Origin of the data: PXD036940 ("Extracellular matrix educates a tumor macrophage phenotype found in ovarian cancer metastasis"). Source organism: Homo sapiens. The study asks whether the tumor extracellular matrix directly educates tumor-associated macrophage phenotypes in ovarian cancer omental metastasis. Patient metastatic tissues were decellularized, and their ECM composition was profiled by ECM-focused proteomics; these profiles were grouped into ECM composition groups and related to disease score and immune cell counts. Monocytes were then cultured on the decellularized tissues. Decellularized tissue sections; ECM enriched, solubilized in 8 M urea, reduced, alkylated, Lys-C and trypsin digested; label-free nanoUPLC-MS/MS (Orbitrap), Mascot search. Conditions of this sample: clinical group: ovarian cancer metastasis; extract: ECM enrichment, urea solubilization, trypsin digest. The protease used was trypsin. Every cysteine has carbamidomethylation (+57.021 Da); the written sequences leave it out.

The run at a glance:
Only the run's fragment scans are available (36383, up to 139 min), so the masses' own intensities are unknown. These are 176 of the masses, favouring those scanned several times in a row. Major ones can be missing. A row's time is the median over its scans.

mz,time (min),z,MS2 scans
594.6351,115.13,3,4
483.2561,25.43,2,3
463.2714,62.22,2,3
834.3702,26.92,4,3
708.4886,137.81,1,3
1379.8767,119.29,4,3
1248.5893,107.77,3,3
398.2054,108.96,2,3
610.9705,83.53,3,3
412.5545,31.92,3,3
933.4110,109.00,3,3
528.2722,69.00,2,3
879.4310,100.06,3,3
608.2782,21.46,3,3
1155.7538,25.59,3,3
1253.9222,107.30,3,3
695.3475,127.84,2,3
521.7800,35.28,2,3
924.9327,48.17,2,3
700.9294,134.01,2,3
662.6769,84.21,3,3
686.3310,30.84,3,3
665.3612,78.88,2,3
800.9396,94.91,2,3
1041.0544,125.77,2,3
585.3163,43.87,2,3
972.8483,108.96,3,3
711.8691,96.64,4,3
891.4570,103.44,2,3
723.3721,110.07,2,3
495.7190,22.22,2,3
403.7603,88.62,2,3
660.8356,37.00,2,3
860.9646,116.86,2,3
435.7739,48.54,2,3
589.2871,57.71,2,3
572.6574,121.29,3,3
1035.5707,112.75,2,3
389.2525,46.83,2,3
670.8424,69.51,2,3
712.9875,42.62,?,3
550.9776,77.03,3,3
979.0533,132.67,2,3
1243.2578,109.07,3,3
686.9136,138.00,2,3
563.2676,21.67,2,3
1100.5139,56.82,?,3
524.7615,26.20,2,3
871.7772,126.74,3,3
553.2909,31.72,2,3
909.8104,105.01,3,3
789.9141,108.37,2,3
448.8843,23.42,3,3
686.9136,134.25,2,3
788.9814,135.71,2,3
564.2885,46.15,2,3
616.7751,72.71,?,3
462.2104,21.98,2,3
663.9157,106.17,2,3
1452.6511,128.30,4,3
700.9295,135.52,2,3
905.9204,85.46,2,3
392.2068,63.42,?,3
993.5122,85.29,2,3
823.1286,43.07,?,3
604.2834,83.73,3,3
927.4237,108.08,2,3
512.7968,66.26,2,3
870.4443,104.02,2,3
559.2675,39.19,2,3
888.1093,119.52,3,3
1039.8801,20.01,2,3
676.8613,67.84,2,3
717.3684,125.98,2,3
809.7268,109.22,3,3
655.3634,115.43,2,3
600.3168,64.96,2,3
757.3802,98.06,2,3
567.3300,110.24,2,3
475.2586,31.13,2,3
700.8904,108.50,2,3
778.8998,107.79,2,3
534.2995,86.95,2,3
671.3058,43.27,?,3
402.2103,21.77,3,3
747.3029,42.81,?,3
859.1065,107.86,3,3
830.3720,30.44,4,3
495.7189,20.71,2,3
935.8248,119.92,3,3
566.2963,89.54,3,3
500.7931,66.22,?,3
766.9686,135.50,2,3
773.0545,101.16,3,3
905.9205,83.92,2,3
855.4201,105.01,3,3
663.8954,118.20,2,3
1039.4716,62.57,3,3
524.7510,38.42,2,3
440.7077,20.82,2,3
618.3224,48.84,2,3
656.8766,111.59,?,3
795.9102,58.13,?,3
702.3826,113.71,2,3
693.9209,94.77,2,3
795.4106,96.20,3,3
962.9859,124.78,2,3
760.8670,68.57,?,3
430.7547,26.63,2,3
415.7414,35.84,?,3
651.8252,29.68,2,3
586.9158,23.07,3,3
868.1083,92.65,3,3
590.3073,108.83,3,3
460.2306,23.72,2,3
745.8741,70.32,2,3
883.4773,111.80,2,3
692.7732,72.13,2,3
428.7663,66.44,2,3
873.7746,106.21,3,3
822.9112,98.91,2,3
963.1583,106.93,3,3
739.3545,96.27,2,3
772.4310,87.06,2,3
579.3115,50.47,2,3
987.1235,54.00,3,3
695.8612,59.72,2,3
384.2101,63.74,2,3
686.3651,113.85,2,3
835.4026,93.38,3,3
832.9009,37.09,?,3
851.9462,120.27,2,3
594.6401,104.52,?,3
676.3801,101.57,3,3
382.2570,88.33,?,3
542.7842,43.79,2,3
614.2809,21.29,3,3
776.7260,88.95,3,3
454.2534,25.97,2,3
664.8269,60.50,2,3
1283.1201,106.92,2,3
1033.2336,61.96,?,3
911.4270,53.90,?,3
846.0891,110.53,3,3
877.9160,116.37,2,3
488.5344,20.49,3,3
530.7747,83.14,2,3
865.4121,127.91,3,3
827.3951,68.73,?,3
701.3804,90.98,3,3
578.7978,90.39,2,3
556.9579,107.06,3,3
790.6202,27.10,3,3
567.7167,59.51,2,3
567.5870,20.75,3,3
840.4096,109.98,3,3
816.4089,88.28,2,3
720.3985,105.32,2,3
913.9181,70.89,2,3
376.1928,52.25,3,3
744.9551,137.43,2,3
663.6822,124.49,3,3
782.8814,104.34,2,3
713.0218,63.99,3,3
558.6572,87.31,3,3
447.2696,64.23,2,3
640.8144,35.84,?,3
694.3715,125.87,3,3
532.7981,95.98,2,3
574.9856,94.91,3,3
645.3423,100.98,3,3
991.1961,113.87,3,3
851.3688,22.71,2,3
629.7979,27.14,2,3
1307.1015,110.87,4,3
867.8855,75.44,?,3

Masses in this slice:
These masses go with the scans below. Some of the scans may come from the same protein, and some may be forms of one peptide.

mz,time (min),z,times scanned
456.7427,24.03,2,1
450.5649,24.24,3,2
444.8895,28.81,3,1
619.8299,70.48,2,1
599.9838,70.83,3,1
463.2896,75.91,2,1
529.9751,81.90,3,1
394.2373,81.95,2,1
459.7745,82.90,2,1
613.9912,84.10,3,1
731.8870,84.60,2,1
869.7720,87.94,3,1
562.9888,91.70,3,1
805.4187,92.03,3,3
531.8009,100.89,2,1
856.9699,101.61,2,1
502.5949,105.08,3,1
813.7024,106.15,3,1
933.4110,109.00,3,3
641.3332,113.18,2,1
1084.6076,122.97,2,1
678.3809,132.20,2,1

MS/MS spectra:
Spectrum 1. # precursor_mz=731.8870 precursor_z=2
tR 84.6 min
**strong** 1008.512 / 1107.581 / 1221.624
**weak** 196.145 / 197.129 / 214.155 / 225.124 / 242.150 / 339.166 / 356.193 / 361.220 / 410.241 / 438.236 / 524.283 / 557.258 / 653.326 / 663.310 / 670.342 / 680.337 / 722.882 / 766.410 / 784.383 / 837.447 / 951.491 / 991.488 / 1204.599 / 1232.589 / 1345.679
Fragment annotation: 361.22 = y3 +VSR, 524.28 = y4 +Y, 653.33 = y5 +E, 766.41 = y6 +L, 837.45 = y7 +A, 951.49 = y8 +N, 1008.51 = y9 +G, 1107.58 = y10 +V, 1221.62 = y11 +N, 242.15 = b2 +QI, 356.19 = b3 +N, 991.49 = y9-NH3, 1204.60 = y11-NH3, 225.12 = b2-NH3, 339.17 = b3-NH3, 438.24 = b4-NH3, 680.34 = b7-NH3, 214.16 = a2, 722.88 = prec-H2O^2
Best candidate: QINVGNALEYVSR (0.99)

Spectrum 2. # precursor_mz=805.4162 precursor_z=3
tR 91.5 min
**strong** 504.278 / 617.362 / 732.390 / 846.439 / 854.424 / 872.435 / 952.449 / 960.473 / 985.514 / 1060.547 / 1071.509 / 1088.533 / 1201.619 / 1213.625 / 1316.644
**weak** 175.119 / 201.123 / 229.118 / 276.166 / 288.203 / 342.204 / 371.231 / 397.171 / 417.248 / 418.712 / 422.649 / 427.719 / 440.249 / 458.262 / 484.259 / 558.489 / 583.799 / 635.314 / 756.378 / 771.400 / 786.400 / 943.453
Fragment annotation: 175.12 = y1 +R, 288.20 = y2 +L, 417.25 = y3 +E, 504.28 = y4 +S, 617.36 = y5 +I, 732.39 = y6 +D, 846.44 = y7 +N, 960.47 = y8 +N, 1088.53 = y9 +Q, 1201.62 = y10 +L, 1316.64 = y11 +D, 371.23 = b3 +KEI, 458.26 = b4 +S, 872.44 = b8, 985.51 = b9 +L, 1213.63 = b11 +LD, 943.45 = y8-NH3, 1071.51 = y9-NH3, 440.25 = b4-H2O, 854.42 = b8-H2O, 427.72 = b8-H2O^2, 484.26 = b9-H2O^2, 201.12 = int IS, 229.12 = int LD, 342.20 = int LLD
Best candidate: KEISPDTTLLDLQNNDISELR (0.99)

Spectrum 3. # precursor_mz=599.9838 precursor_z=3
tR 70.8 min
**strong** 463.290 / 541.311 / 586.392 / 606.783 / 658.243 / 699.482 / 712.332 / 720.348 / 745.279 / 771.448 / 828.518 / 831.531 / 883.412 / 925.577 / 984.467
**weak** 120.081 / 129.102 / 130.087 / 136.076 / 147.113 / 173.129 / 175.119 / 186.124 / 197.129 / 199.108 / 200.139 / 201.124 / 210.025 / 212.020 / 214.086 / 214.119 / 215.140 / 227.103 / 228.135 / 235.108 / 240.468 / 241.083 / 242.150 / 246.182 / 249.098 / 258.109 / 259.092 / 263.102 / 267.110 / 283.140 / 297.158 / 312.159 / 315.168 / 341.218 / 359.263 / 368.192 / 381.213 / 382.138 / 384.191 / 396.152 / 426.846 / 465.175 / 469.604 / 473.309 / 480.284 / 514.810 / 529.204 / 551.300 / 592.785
Fragment annotation: 147.11 = y1 +K, 246.18 = y2 +V, 359.26 = y3 +L, 473.31 = y4 +N, 586.39 = y5 +L, 699.48 = y6 +I, 828.52 = y7 +E, 925.58 = y8 +P, 463.29 = y8^2, 469.60 = y12^3, 263.10 = b2 +FD, 529.20 = b4 +EH, 658.24 = b5 +Q[+0.9840], 745.28 = b6 +S, 606.78 = b10^2, 720.35 = b12^2 +LN, 129.10 = y1-H2O, 130.09 = y1-NH3, 235.11 = a2, 199.11 = int PE-CO, 200.14 = int LN-CO, 227.10 = int PE, 228.14 = int LN, 249.10 = int EH-H2O, 267.11 = int EH, 341.22 = int ILN, 382.14 = int DEH, 396.15 = int EHQ[+0.9840], 120.08 = imm. F
Best candidate: FDEHQ[+0.9840]SKPEILNLVK (0.98)

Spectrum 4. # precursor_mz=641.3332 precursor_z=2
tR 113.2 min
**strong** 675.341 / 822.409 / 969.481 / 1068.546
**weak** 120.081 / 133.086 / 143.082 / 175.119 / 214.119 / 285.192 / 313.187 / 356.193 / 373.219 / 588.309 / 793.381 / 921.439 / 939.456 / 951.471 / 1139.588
Fragment annotation: 175.12 = y1 +R, 373.22 = y3 +PT, 588.31 = y5 +NT, 675.34 = y6 +S, 822.41 = y7 +F, 969.48 = y8 +F, 1068.55 = y9 +V, 1139.59 = y10 +A, 143.08 = b1 +[+43.0058]-V, 214.12 = b2 +A, 313.19 = b3 +V, 356.19 = y3-NH3, 951.47 = y8-H2O, 285.19 = a3, 120.08 = imm. F
Best candidate: [+43.0058]-VAVFFSNTPTR (0.85) / something else (0.15)

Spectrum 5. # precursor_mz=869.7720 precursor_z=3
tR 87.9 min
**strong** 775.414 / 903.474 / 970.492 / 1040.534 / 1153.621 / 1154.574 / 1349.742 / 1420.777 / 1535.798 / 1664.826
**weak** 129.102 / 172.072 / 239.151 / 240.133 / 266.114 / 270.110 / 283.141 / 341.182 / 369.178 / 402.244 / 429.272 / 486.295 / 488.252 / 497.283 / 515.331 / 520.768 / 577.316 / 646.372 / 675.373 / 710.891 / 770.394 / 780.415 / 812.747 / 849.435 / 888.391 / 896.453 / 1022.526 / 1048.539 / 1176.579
Fragment annotation: none
Best candidate: unassigned

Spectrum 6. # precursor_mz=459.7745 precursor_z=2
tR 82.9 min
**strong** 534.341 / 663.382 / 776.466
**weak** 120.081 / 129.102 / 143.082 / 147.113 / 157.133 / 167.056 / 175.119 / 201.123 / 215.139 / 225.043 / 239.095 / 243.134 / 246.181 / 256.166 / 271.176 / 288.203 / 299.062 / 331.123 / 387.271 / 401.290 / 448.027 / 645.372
Fragment annotation: 175.12 = y1 +R, 288.20 = y2 +L, 387.27 = y3 +V, 534.34 = y4 +F, 663.38 = y5 +E, 776.47 = y6 +L, 143.08 = b2 +AA, 256.17 = b3 +L, 271.18 = y2-NH3, 645.37 = y5-H2O, 215.14 = int LE-CO, 243.13 = int LE, 120.08 = imm. F
Best candidate: AALEFVLR (0.99)

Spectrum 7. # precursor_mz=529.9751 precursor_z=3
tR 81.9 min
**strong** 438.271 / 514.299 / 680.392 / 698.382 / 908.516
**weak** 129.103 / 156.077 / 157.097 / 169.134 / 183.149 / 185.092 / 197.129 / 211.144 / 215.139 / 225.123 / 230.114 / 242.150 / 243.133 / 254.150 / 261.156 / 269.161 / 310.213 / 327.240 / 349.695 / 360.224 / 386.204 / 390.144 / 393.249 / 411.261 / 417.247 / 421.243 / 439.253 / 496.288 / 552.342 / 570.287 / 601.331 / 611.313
Fragment annotation: 261.16 = y3 +GGK, 360.22 = y4 +V, 417.25 = y5 +G, 514.30 = y6 +P, 601.33 = y7 +S, 698.38 = y8 +P, 349.70 = y8^2, 908.52 = y10 +PL, 243.13 = b2 +LQ[+0.9840], 439.25 = b4 +PV, 552.34 = b5 +L, 680.39 = b6 +Q, 129.10 = y1-H2O, 225.12 = b2-H2O, 421.24 = b4-H2O, 215.14 = a2, 411.26 = a4, 157.10 = int GV, 169.13 = int PV-CO, 183.15 = int PL-CO, 185.09 = int PS, 197.13 = int PV, 211.14 = int PL, 242.15 = int LQ, 254.15 = int PGV, 310.21 = int PVL, 438.27 = int PVLQ
Best candidate: LQ[+0.9840]PVLQPLPSPGVGGK (0.75) / LQPVLQ[+0.9840]PLPSPGVGGK (0.10)

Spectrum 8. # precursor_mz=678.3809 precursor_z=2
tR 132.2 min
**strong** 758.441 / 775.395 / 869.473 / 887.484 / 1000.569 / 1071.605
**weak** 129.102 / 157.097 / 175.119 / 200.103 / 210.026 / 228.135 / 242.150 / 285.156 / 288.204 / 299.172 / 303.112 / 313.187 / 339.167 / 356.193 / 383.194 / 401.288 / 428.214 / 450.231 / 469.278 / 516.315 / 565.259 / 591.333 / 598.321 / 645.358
Fragment annotation: 175.12 = y1 +R, 288.20 = y2 +L, 401.29 = y3 +L, 516.32 = y4 +D, 645.36 = y5 +E, 758.44 = y6 +L, 887.48 = y7 +E, 1000.57 = y8 +I, 1071.61 = y9 +A, 157.10 = b1 +[+43.0058]-I, 285.16 = b2 +Q, 356.19 = b3 +A, 469.28 = b4 +I, 598.32 = b5 +E, 869.47 = y7-H2O, 591.33 = y10-H2O^2, 339.17 = b3-NH3, 129.10 = a1, 200.10 = int QA, 313.19 = int QAI
Best candidate: [+43.0058]-IQAIELEDLLR (0.90)

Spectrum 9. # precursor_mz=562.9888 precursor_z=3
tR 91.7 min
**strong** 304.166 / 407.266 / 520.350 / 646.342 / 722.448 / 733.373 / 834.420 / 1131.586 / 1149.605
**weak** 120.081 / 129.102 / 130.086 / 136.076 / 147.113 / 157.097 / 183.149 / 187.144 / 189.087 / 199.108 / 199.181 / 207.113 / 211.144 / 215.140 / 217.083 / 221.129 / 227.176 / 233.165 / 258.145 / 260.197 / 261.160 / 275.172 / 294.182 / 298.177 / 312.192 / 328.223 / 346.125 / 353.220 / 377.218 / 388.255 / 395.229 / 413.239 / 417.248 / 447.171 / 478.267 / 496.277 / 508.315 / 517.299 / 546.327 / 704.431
Fragment annotation: 147.11 = y1 +K, 275.17 = y2 +Q, 388.26 = y3 +I, 517.30 = y4 +Q[+0.9840], 646.34 = y5 +E, 733.37 = y6 +S, 834.42 = y7 +T, 1149.61 = y10 +TTL, 227.18 = b2 +LL, 328.22 = b3 +T, 129.10 = y1-H2O, 130.09 = y1-NH3, 258.15 = y2-NH3, 1131.59 = y10-H2O, 407.27 = b4-H2O, 520.35 = b5-H2O, 722.45 = b7-H2O, 199.18 = a2, 183.15 = int PI-CO, 187.14 = int LT-CO, 189.09 = int TS, 199.11 = int TP, 211.14 = int PI, 215.14 = int LT, 217.08 = int SE, 294.18 = int LTP-H2O, 312.19 = int LTP, 346.13 = int SEQ[+0.9840], 413.24 = int TPIT, 447.17 = int TSEQ[+0.9840]
Best candidate: LLTPITTLTSEQ[+0.9840]IQK (0.99)

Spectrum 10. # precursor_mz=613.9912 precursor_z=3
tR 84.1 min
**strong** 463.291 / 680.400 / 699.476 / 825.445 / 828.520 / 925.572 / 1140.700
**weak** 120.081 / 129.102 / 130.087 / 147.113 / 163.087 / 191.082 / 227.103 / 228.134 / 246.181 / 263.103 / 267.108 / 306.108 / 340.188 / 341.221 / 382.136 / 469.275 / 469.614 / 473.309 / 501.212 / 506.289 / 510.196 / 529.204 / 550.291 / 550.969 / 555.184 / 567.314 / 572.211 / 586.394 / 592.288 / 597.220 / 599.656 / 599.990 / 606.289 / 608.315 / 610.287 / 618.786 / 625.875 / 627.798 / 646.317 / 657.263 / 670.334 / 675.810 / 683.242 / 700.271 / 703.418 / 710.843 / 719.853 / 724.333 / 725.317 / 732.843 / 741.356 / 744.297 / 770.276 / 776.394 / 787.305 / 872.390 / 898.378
Against scan 3, the neutral mass is about 42.02 Da heavier. The peaks in common include scan 3's y1, y2, y4, y5, y6, y7, y8 and y8^2. Moved by the same mass, divided by the ion's charge: that scan's b5 to 700.27, b6 to 787.31, b10^2 to 627.80, b12^2 to 741.36.
Fragment annotation: 147.11 = y1 +K, 246.18 = y2 +V, 473.31 = y4 +NL, 586.39 = y5 +L, 699.48 = y6 +I, 828.52 = y7 +E, 925.57 = y8 +P, 463.29 = y8^2, 1140.70 = y10 +SK, 703.42 = y12^2 +HQ, 469.28 = y12^3, 825.45 = y14^2 +DE, 191.08 = b1 +[+43.0058]-F, 306.11 = b2 +D, 572.21 = b4 +EH, 700.27 = b5 +Q, 787.31 = b6 +S, 627.80 = b10^2, 741.36 = b12^2 +LN, 129.10 = y1-H2O, 130.09 = y1-NH3, 625.88 = y11-H2O^2, 683.24 = b5-NH3, 770.28 = b6-NH3, 898.38 = b7-NH3, 618.79 = b10-H2O^2, 732.84 = b12-NH3^2, 163.09 = a1, 608.32 = prec-NH3^3, 227.10 = int PE, 228.13 = int LN, 267.11 = int EH, 340.19 = int PEI, 341.22 = int ILN, 382.14 = int DEH, 510.20 = int DEHQ, 567.31 = int PEILN, 680.40 = int PEILNL, 120.08 = imm. F
Best candidate: [+43.0058]-FDEHQSKPEILNLVK (0.90)

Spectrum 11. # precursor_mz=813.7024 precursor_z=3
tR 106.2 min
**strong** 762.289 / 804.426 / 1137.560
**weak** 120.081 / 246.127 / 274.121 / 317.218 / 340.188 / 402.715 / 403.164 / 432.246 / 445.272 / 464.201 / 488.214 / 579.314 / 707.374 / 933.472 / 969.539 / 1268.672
Fragment annotation: 317.22 = y3 +GLK, 432.25 = y4 +D, 579.31 = y5 +F, 707.37 = y7 +GA, 804.43 = y8 +P, 402.72 = y8^2, 933.47 = y9 +E, 1137.56 = y11 +GF, 274.12 = b2 +CI, 403.16 = b3 +E, 762.29 = b7, 246.13 = a2, 340.19 = int PLE, 488.21 = int PGAFD, 120.08 = imm. F
Best candidate: CIEMGGNPLENSGFEPGAFDGLK (0.90)

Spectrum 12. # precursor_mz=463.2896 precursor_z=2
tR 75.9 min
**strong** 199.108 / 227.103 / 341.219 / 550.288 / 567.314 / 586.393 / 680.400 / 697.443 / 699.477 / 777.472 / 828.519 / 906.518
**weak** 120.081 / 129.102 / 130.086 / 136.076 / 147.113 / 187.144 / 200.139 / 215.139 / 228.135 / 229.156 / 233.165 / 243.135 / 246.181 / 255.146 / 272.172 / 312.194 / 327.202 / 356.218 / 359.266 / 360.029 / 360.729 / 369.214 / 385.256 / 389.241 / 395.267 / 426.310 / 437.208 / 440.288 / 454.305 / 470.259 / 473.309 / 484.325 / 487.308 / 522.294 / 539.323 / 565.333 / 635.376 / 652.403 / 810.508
Relative to scan 3, this peptide measures about 872.36 Da lighter. Recurring here: scan 3's y1, y2, y3, y4, y5, y6 and y7.
Fragment annotation: 147.11 = y1 +K, 246.18 = y2 +V, 359.27 = y3 +L, 473.31 = y4 +N, 586.39 = y5 +L, 699.48 = y6 +I, 828.52 = y7 +E, 227.10 = b2 +PE, 567.31 = b5 +ILN, 680.40 = b6 +L, 129.10 = y1-H2O, 130.09 = y1-NH3, 229.16 = y2-NH3, 810.51 = y7-H2O, 550.29 = b5-NH3, 199.11 = a2, 312.19 = a3, 539.32 = a5, 652.40 = a6, 200.14 = int LN-CO, 215.14 = int EI-CO, 228.14 = int LN, 243.14 = int EI, 327.20 = int NLV, 341.22 = int ILN, 356.22 = int EIL, 440.29 = int LNLV, 454.31 = int ILNL, 470.26 = int EILN
Best candidate: PEILNLVK (0.99)

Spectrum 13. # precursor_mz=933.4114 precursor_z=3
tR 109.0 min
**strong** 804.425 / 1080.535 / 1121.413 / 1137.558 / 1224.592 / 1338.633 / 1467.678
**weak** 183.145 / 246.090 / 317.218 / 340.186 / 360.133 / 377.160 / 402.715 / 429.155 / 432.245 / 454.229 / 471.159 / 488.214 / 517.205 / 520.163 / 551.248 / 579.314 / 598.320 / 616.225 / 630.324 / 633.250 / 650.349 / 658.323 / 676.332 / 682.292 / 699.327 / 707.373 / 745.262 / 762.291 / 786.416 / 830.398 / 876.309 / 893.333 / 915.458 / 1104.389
Compared with scan 11, this peptide measures about 359.13 Da heavier. Recurring here: that scan's y3, y4, y5, y7, y8, y8^2 and y11. Moved by the same mass: scan 11's b2 to 633.25 (b5 here), b3 to 762.29 (b6 here), b7 to 1121.41 (b10 here).
Fragment annotation: 317.22 = y3 +GLK, 432.25 = y4 +D, 579.31 = y5 +F, 650.35 = y6 +A, 707.37 = y7 +G, 804.43 = y8 +P, 402.72 = y8^2, 1080.54 = y10 +FE, 1137.56 = y11 +G, 1224.59 = y12 +S, 1338.63 = y13 +N, 1467.68 = y14 +E, 246.09 = b2 +NM, 360.13 = b3 +N, 520.16 = b4 +C, 633.25 = b5 +I, 762.29 = b6 +E, 893.33 = b7 +M, 1121.41 = b10 +GGN, 786.42 = y8-H2O, 915.46 = y9-H2O, 830.40 = y16-H2O^2, 616.23 = b5-NH3, 745.26 = b6-NH3, 876.31 = b7-NH3, 1104.39 = b10-NH3, 340.19 = int PLE, 454.23 = int NPLE, 488.21 = int PGAFD, 517.21 = int NCIE
Best candidate: NMNCIEMGGNPLENSGFEPGAFDGLK (0.99)

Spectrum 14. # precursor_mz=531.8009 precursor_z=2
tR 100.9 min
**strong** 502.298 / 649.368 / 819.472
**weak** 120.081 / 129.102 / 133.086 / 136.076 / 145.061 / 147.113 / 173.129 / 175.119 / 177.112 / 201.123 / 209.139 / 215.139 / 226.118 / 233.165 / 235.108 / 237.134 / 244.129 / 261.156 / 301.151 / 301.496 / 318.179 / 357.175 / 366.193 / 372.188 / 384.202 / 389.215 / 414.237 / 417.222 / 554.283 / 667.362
Fragment annotation: 147.11 = y1 +K, 261.16 = y3 +GG, 389.22 = y4 +Q, 502.30 = y5 +L, 649.37 = y6 +F, 819.47 = y8 +GL, 145.06 = b1 +[+43.0058]-T, 244.13 = b2 +V, 301.15 = b3 +G, 414.24 = b4 +L, 129.10 = y1-H2O, 372.19 = y4-NH3, 226.12 = b2-H2O, 318.18 = int GLF, 120.08 = imm. F
Best candidate: [+43.0058]-TVGLFLQGGK (0.90)

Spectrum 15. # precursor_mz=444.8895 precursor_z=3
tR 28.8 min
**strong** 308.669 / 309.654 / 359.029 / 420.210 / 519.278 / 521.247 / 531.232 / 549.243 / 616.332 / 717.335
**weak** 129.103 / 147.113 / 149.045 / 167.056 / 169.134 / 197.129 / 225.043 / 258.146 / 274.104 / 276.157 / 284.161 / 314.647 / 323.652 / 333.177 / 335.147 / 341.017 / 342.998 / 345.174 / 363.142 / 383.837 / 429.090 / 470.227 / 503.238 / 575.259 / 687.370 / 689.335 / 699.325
Fragment annotation: 147.11 = y1 +K, 276.16 = y2 +E, 333.18 = y3 +G, 420.21 = y4 +S, 519.28 = y5 +V, 616.33 = y6 +P, 308.67 = y6^2, 687.37 = y7 +A, 549.24 = b6, 323.65 = b7^2 +P, 717.34 = b8 +A, 129.10 = y1-H2O, 258.15 = y2-H2O, 531.23 = b6-H2O, 314.65 = b7-H2O^2, 699.33 = b8-H2O, 521.25 = a6, 689.34 = a8, 169.13 = int PV-CO, 197.13 = int PV, 274.10 = int SGE, 284.16 = int PVS, 363.14 = int HN[-17.0265]GA, 470.23 = int PVSGE
Best candidate: SVHN[-17.0265]GAPAPVSGEK (0.70) / something else (0.30)

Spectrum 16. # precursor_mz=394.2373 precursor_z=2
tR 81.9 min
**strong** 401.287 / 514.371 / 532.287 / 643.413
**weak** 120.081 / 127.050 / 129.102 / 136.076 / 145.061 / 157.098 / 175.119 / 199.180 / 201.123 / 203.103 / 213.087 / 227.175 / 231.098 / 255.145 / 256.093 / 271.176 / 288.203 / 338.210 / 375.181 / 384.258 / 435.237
Fragment annotation: 175.12 = y1 +R, 288.20 = y2 +L, 401.29 = y3 +L, 514.37 = y4 +L, 643.41 = y5 +E, 145.06 = b2 +SG, 271.18 = y2-NH3, 384.26 = y3-NH3, 127.05 = b2-H2O, 256.09 = b3-H2O, 199.18 = int LL-CO, 227.18 = int LL
Best candidate: SGELLLR (0.98)

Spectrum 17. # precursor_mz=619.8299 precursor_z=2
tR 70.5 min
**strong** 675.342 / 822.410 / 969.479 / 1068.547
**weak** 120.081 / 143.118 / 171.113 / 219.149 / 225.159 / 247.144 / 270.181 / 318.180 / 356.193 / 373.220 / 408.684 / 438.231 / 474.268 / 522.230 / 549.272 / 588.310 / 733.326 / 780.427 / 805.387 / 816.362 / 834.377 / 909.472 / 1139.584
Relative to scan 4, this peptide measures about 43.01 Da lighter. Shared peaks include scan 4's y3, y5, y6, y7, y8, y9 and y10. Moved by the same mass: that scan's b2 to 171.11, b3 to 270.18.
Fragment annotation: 373.22 = y3 +PTR, 474.27 = y4 +T, 588.31 = y5 +N, 675.34 = y6 +S, 822.41 = y7 +F, 969.48 = y8 +F, 1068.55 = y9 +V, 1139.58 = y10 +A, 171.11 = b2 +VA, 270.18 = b3 +V, 356.19 = y3-NH3, 805.39 = y7-NH3, 143.12 = a2, 219.15 = int VF-CO, 247.14 = int VF, 318.18 = int AVF, 120.08 = imm. F
Best candidate: VAVFFSNTPTR (0.99)

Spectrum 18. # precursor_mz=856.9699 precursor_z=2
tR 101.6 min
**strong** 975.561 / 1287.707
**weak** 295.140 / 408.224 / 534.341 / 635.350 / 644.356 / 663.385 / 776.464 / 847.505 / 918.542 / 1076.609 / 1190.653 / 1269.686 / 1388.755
Compared with scan 6, the neutral mass is about 794.39 Da heavier. The peaks in common include that scan's y4, y5 and y6.
Fragment annotation: 534.34 = y4, 663.39 = y5 +E, 776.46 = y6 +L, 847.51 = y7 +A, 918.54 = y8 +A, 975.56 = y9 +G, 1076.61 = y10 +T, 1190.65 = y11 +N, 1287.71 = y12 +P, 644.36 = y12^2, 1388.76 = y13 +T, 1269.69 = y12-H2O, 635.35 = y12-H2O^2, 408.22 = b5-H2O
Best candidate: LGGPTPNTGAALEFVLR (0.99)

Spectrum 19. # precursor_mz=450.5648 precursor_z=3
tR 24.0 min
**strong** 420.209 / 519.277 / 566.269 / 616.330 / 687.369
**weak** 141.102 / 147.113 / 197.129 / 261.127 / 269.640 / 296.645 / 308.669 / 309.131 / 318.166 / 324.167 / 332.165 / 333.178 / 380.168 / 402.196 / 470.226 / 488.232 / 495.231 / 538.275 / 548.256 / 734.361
Fragment annotation: 147.11 = y1 +K, 333.18 = y3 +GE, 420.21 = y4 +S, 519.28 = y5 +V, 616.33 = y6 +P, 308.67 = y6^2, 687.37 = y7 +A, 324.17 = b3 +SVH, 495.23 = b5 +NG, 566.27 = b6 +A, 332.17 = b7^2 +P, 734.36 = b8 +A, 402.20 = y4-H2O, 548.26 = b6-H2O, 538.28 = a6, 197.13 = int PV, 309.13 = int HNG, 380.17 = int HNGA, 470.23 = int PVSGE
Best candidate: SVHNGAPAPVSGEK (0.99)

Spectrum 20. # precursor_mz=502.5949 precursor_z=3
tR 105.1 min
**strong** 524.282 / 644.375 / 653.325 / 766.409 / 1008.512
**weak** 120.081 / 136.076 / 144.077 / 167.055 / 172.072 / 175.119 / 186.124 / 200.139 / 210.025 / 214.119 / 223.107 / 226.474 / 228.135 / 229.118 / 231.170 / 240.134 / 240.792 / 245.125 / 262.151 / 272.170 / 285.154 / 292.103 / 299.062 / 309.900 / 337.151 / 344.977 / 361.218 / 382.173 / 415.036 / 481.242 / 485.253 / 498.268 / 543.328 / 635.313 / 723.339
Compared with scan 1, the neutral mass is about 43.00 Da heavier. Shared peaks include scan 1's y3, y4, y5, y6 and y9. Shifted by that mass: scan 1's b2 to 285.15.
Fragment annotation: 175.12 = y1 +R, 262.15 = y2 +S, 361.22 = y3 +V, 524.28 = y4 +Y, 653.33 = y5 +E, 766.41 = y6 +L, 1008.51 = y9 +GNA, 172.07 = b1 +[+43.0058]-Q, 285.15 = b2 +I, 498.27 = b4 +NV, 245.13 = y2-NH3, 635.31 = y5-H2O, 382.17 = b3-NH3, 481.24 = b4-NH3, 723.34 = b7-NH3, 144.08 = a1, 186.12 = int NV-CO, 200.14 = int IN-CO, 214.12 = int NV, 228.14 = int IN, 136.08 = imm. Y
Best candidate: [+43.0058]-QINVGNALEYVSR (0.80) / something else (0.20)

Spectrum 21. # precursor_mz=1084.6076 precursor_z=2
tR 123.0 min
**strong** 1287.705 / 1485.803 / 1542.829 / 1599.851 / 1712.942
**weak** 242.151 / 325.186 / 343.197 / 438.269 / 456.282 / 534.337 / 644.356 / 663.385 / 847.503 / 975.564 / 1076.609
Compared with scan 18, the neutral mass is about 455.28 Da heavier. The peaks in common include scan 18's y4, y5, y7, y9, y10, y12 and y12^2.
Fragment annotation: 534.34 = y4, 663.39 = y5 +E, 847.50 = y7 +AL, 975.56 = y9 +GA, 1076.61 = y10 +T, 1287.71 = y12 +PN, 644.36 = y12^2, 1485.80 = y14 +PT, 1542.83 = y15 +G, 1599.85 = y16 +G, 1712.94 = y17 +L, 242.15 = b2 +QL, 343.20 = b3 +T, 456.28 = b4 +L, 325.19 = b3-H2O, 438.27 = b4-H2O
Best candidate: QLTLLGGPTPNTGAALEFVLR (0.99)

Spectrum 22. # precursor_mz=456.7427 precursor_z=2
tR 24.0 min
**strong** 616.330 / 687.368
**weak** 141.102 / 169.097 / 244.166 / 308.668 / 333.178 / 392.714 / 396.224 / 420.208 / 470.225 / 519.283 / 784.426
Against scan 19, the neutral mass is about 437.20 Da lighter. Shared peaks include that scan's y3, y4, y5, y6, y6^2 and y7.
Fragment annotation: 333.18 = y3 +GEK, 420.21 = y4 +S, 519.28 = y5 +V, 616.33 = y6 +P, 308.67 = y6^2, 687.37 = y7 +A, 784.43 = y8 +P, 392.71 = y8^2, 141.10 = int AP-CO, 169.10 = int AP, 470.23 = int PVSGE
Best candidate: GAPAPVSGEK (0.99)

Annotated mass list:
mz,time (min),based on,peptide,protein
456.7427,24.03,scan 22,GAPAPVSGEK,COL6A3
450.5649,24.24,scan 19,SVHNGAPAPVSGEK,COL6A3
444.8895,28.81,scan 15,SVHN[-17.0265]GAPAPVSGEK (uncertain),"COL6A3, if the peptide is right"
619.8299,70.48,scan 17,VAVFFSNTPTR,COL6A3
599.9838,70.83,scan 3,FDEHQ[+0.9840]SKPEILNLVK,COL6A3
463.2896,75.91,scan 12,PEILNLVK,COL6A3
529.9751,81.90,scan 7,LQ[+0.9840]PVLQPLPSPGVGGK (site uncertain),COL6A3
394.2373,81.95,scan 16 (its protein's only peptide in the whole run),SGELLLR,PCDHB2 (rests on one peptide)
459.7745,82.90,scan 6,AALEFVLR,COL6A3
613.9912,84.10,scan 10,[+43.0058]-FDEHQSKPEILNLVK,COL6A3
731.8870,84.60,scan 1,QINVGNALEYVSR,COL6A3
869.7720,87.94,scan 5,unknown,-
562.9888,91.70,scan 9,LLTPITTLTSEQ[+0.9840]IQK,COL6A3
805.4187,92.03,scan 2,KEISPDTTLLDLQNNDISELR,BGN
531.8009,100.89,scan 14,[+43.0058]-TVGLFLQGGK,GPD2
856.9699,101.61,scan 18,LGGPTPNTGAALEFVLR,COL6A3
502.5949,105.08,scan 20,[+43.0058]-QINVGNALEYVSR (uncertain),"COL6A3, if the peptide is right"
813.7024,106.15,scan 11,CIEMGGNPLENSGFEPGAFDGLK,BGN
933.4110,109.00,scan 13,NMNCIEMGGNPLENSGFEPGAFDGLK,BGN
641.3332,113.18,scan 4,[+43.0058]-VAVFFSNTPTR,COL6A3
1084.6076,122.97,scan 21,QLTLLGGPTPNTGAALEFVLR,COL6A3
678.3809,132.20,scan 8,[+43.0058]-IQAIELEDLLR,BGN

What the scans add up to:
- Scans 1, 3, 4, 6, 7, 9, 10, 12, 17, 18, 19, 21 and 22: 11 peptides of Collagen alpha-3(VI) chain (COL6A3, P12111). These scans cover residues 890-904, 1015-1028, 1097-1117, 1216-1231, 1309-1321, 1404-1418 and 2511-2521 of its 3177 residues. Scans 15 and 20 may belong here too.
- Scans 2, 8, 11 and 13: 4 peptides of Biglycan (BGN, P21810). These scans cover residues 86-106, 184-209 and 241-251 of its 368 residues.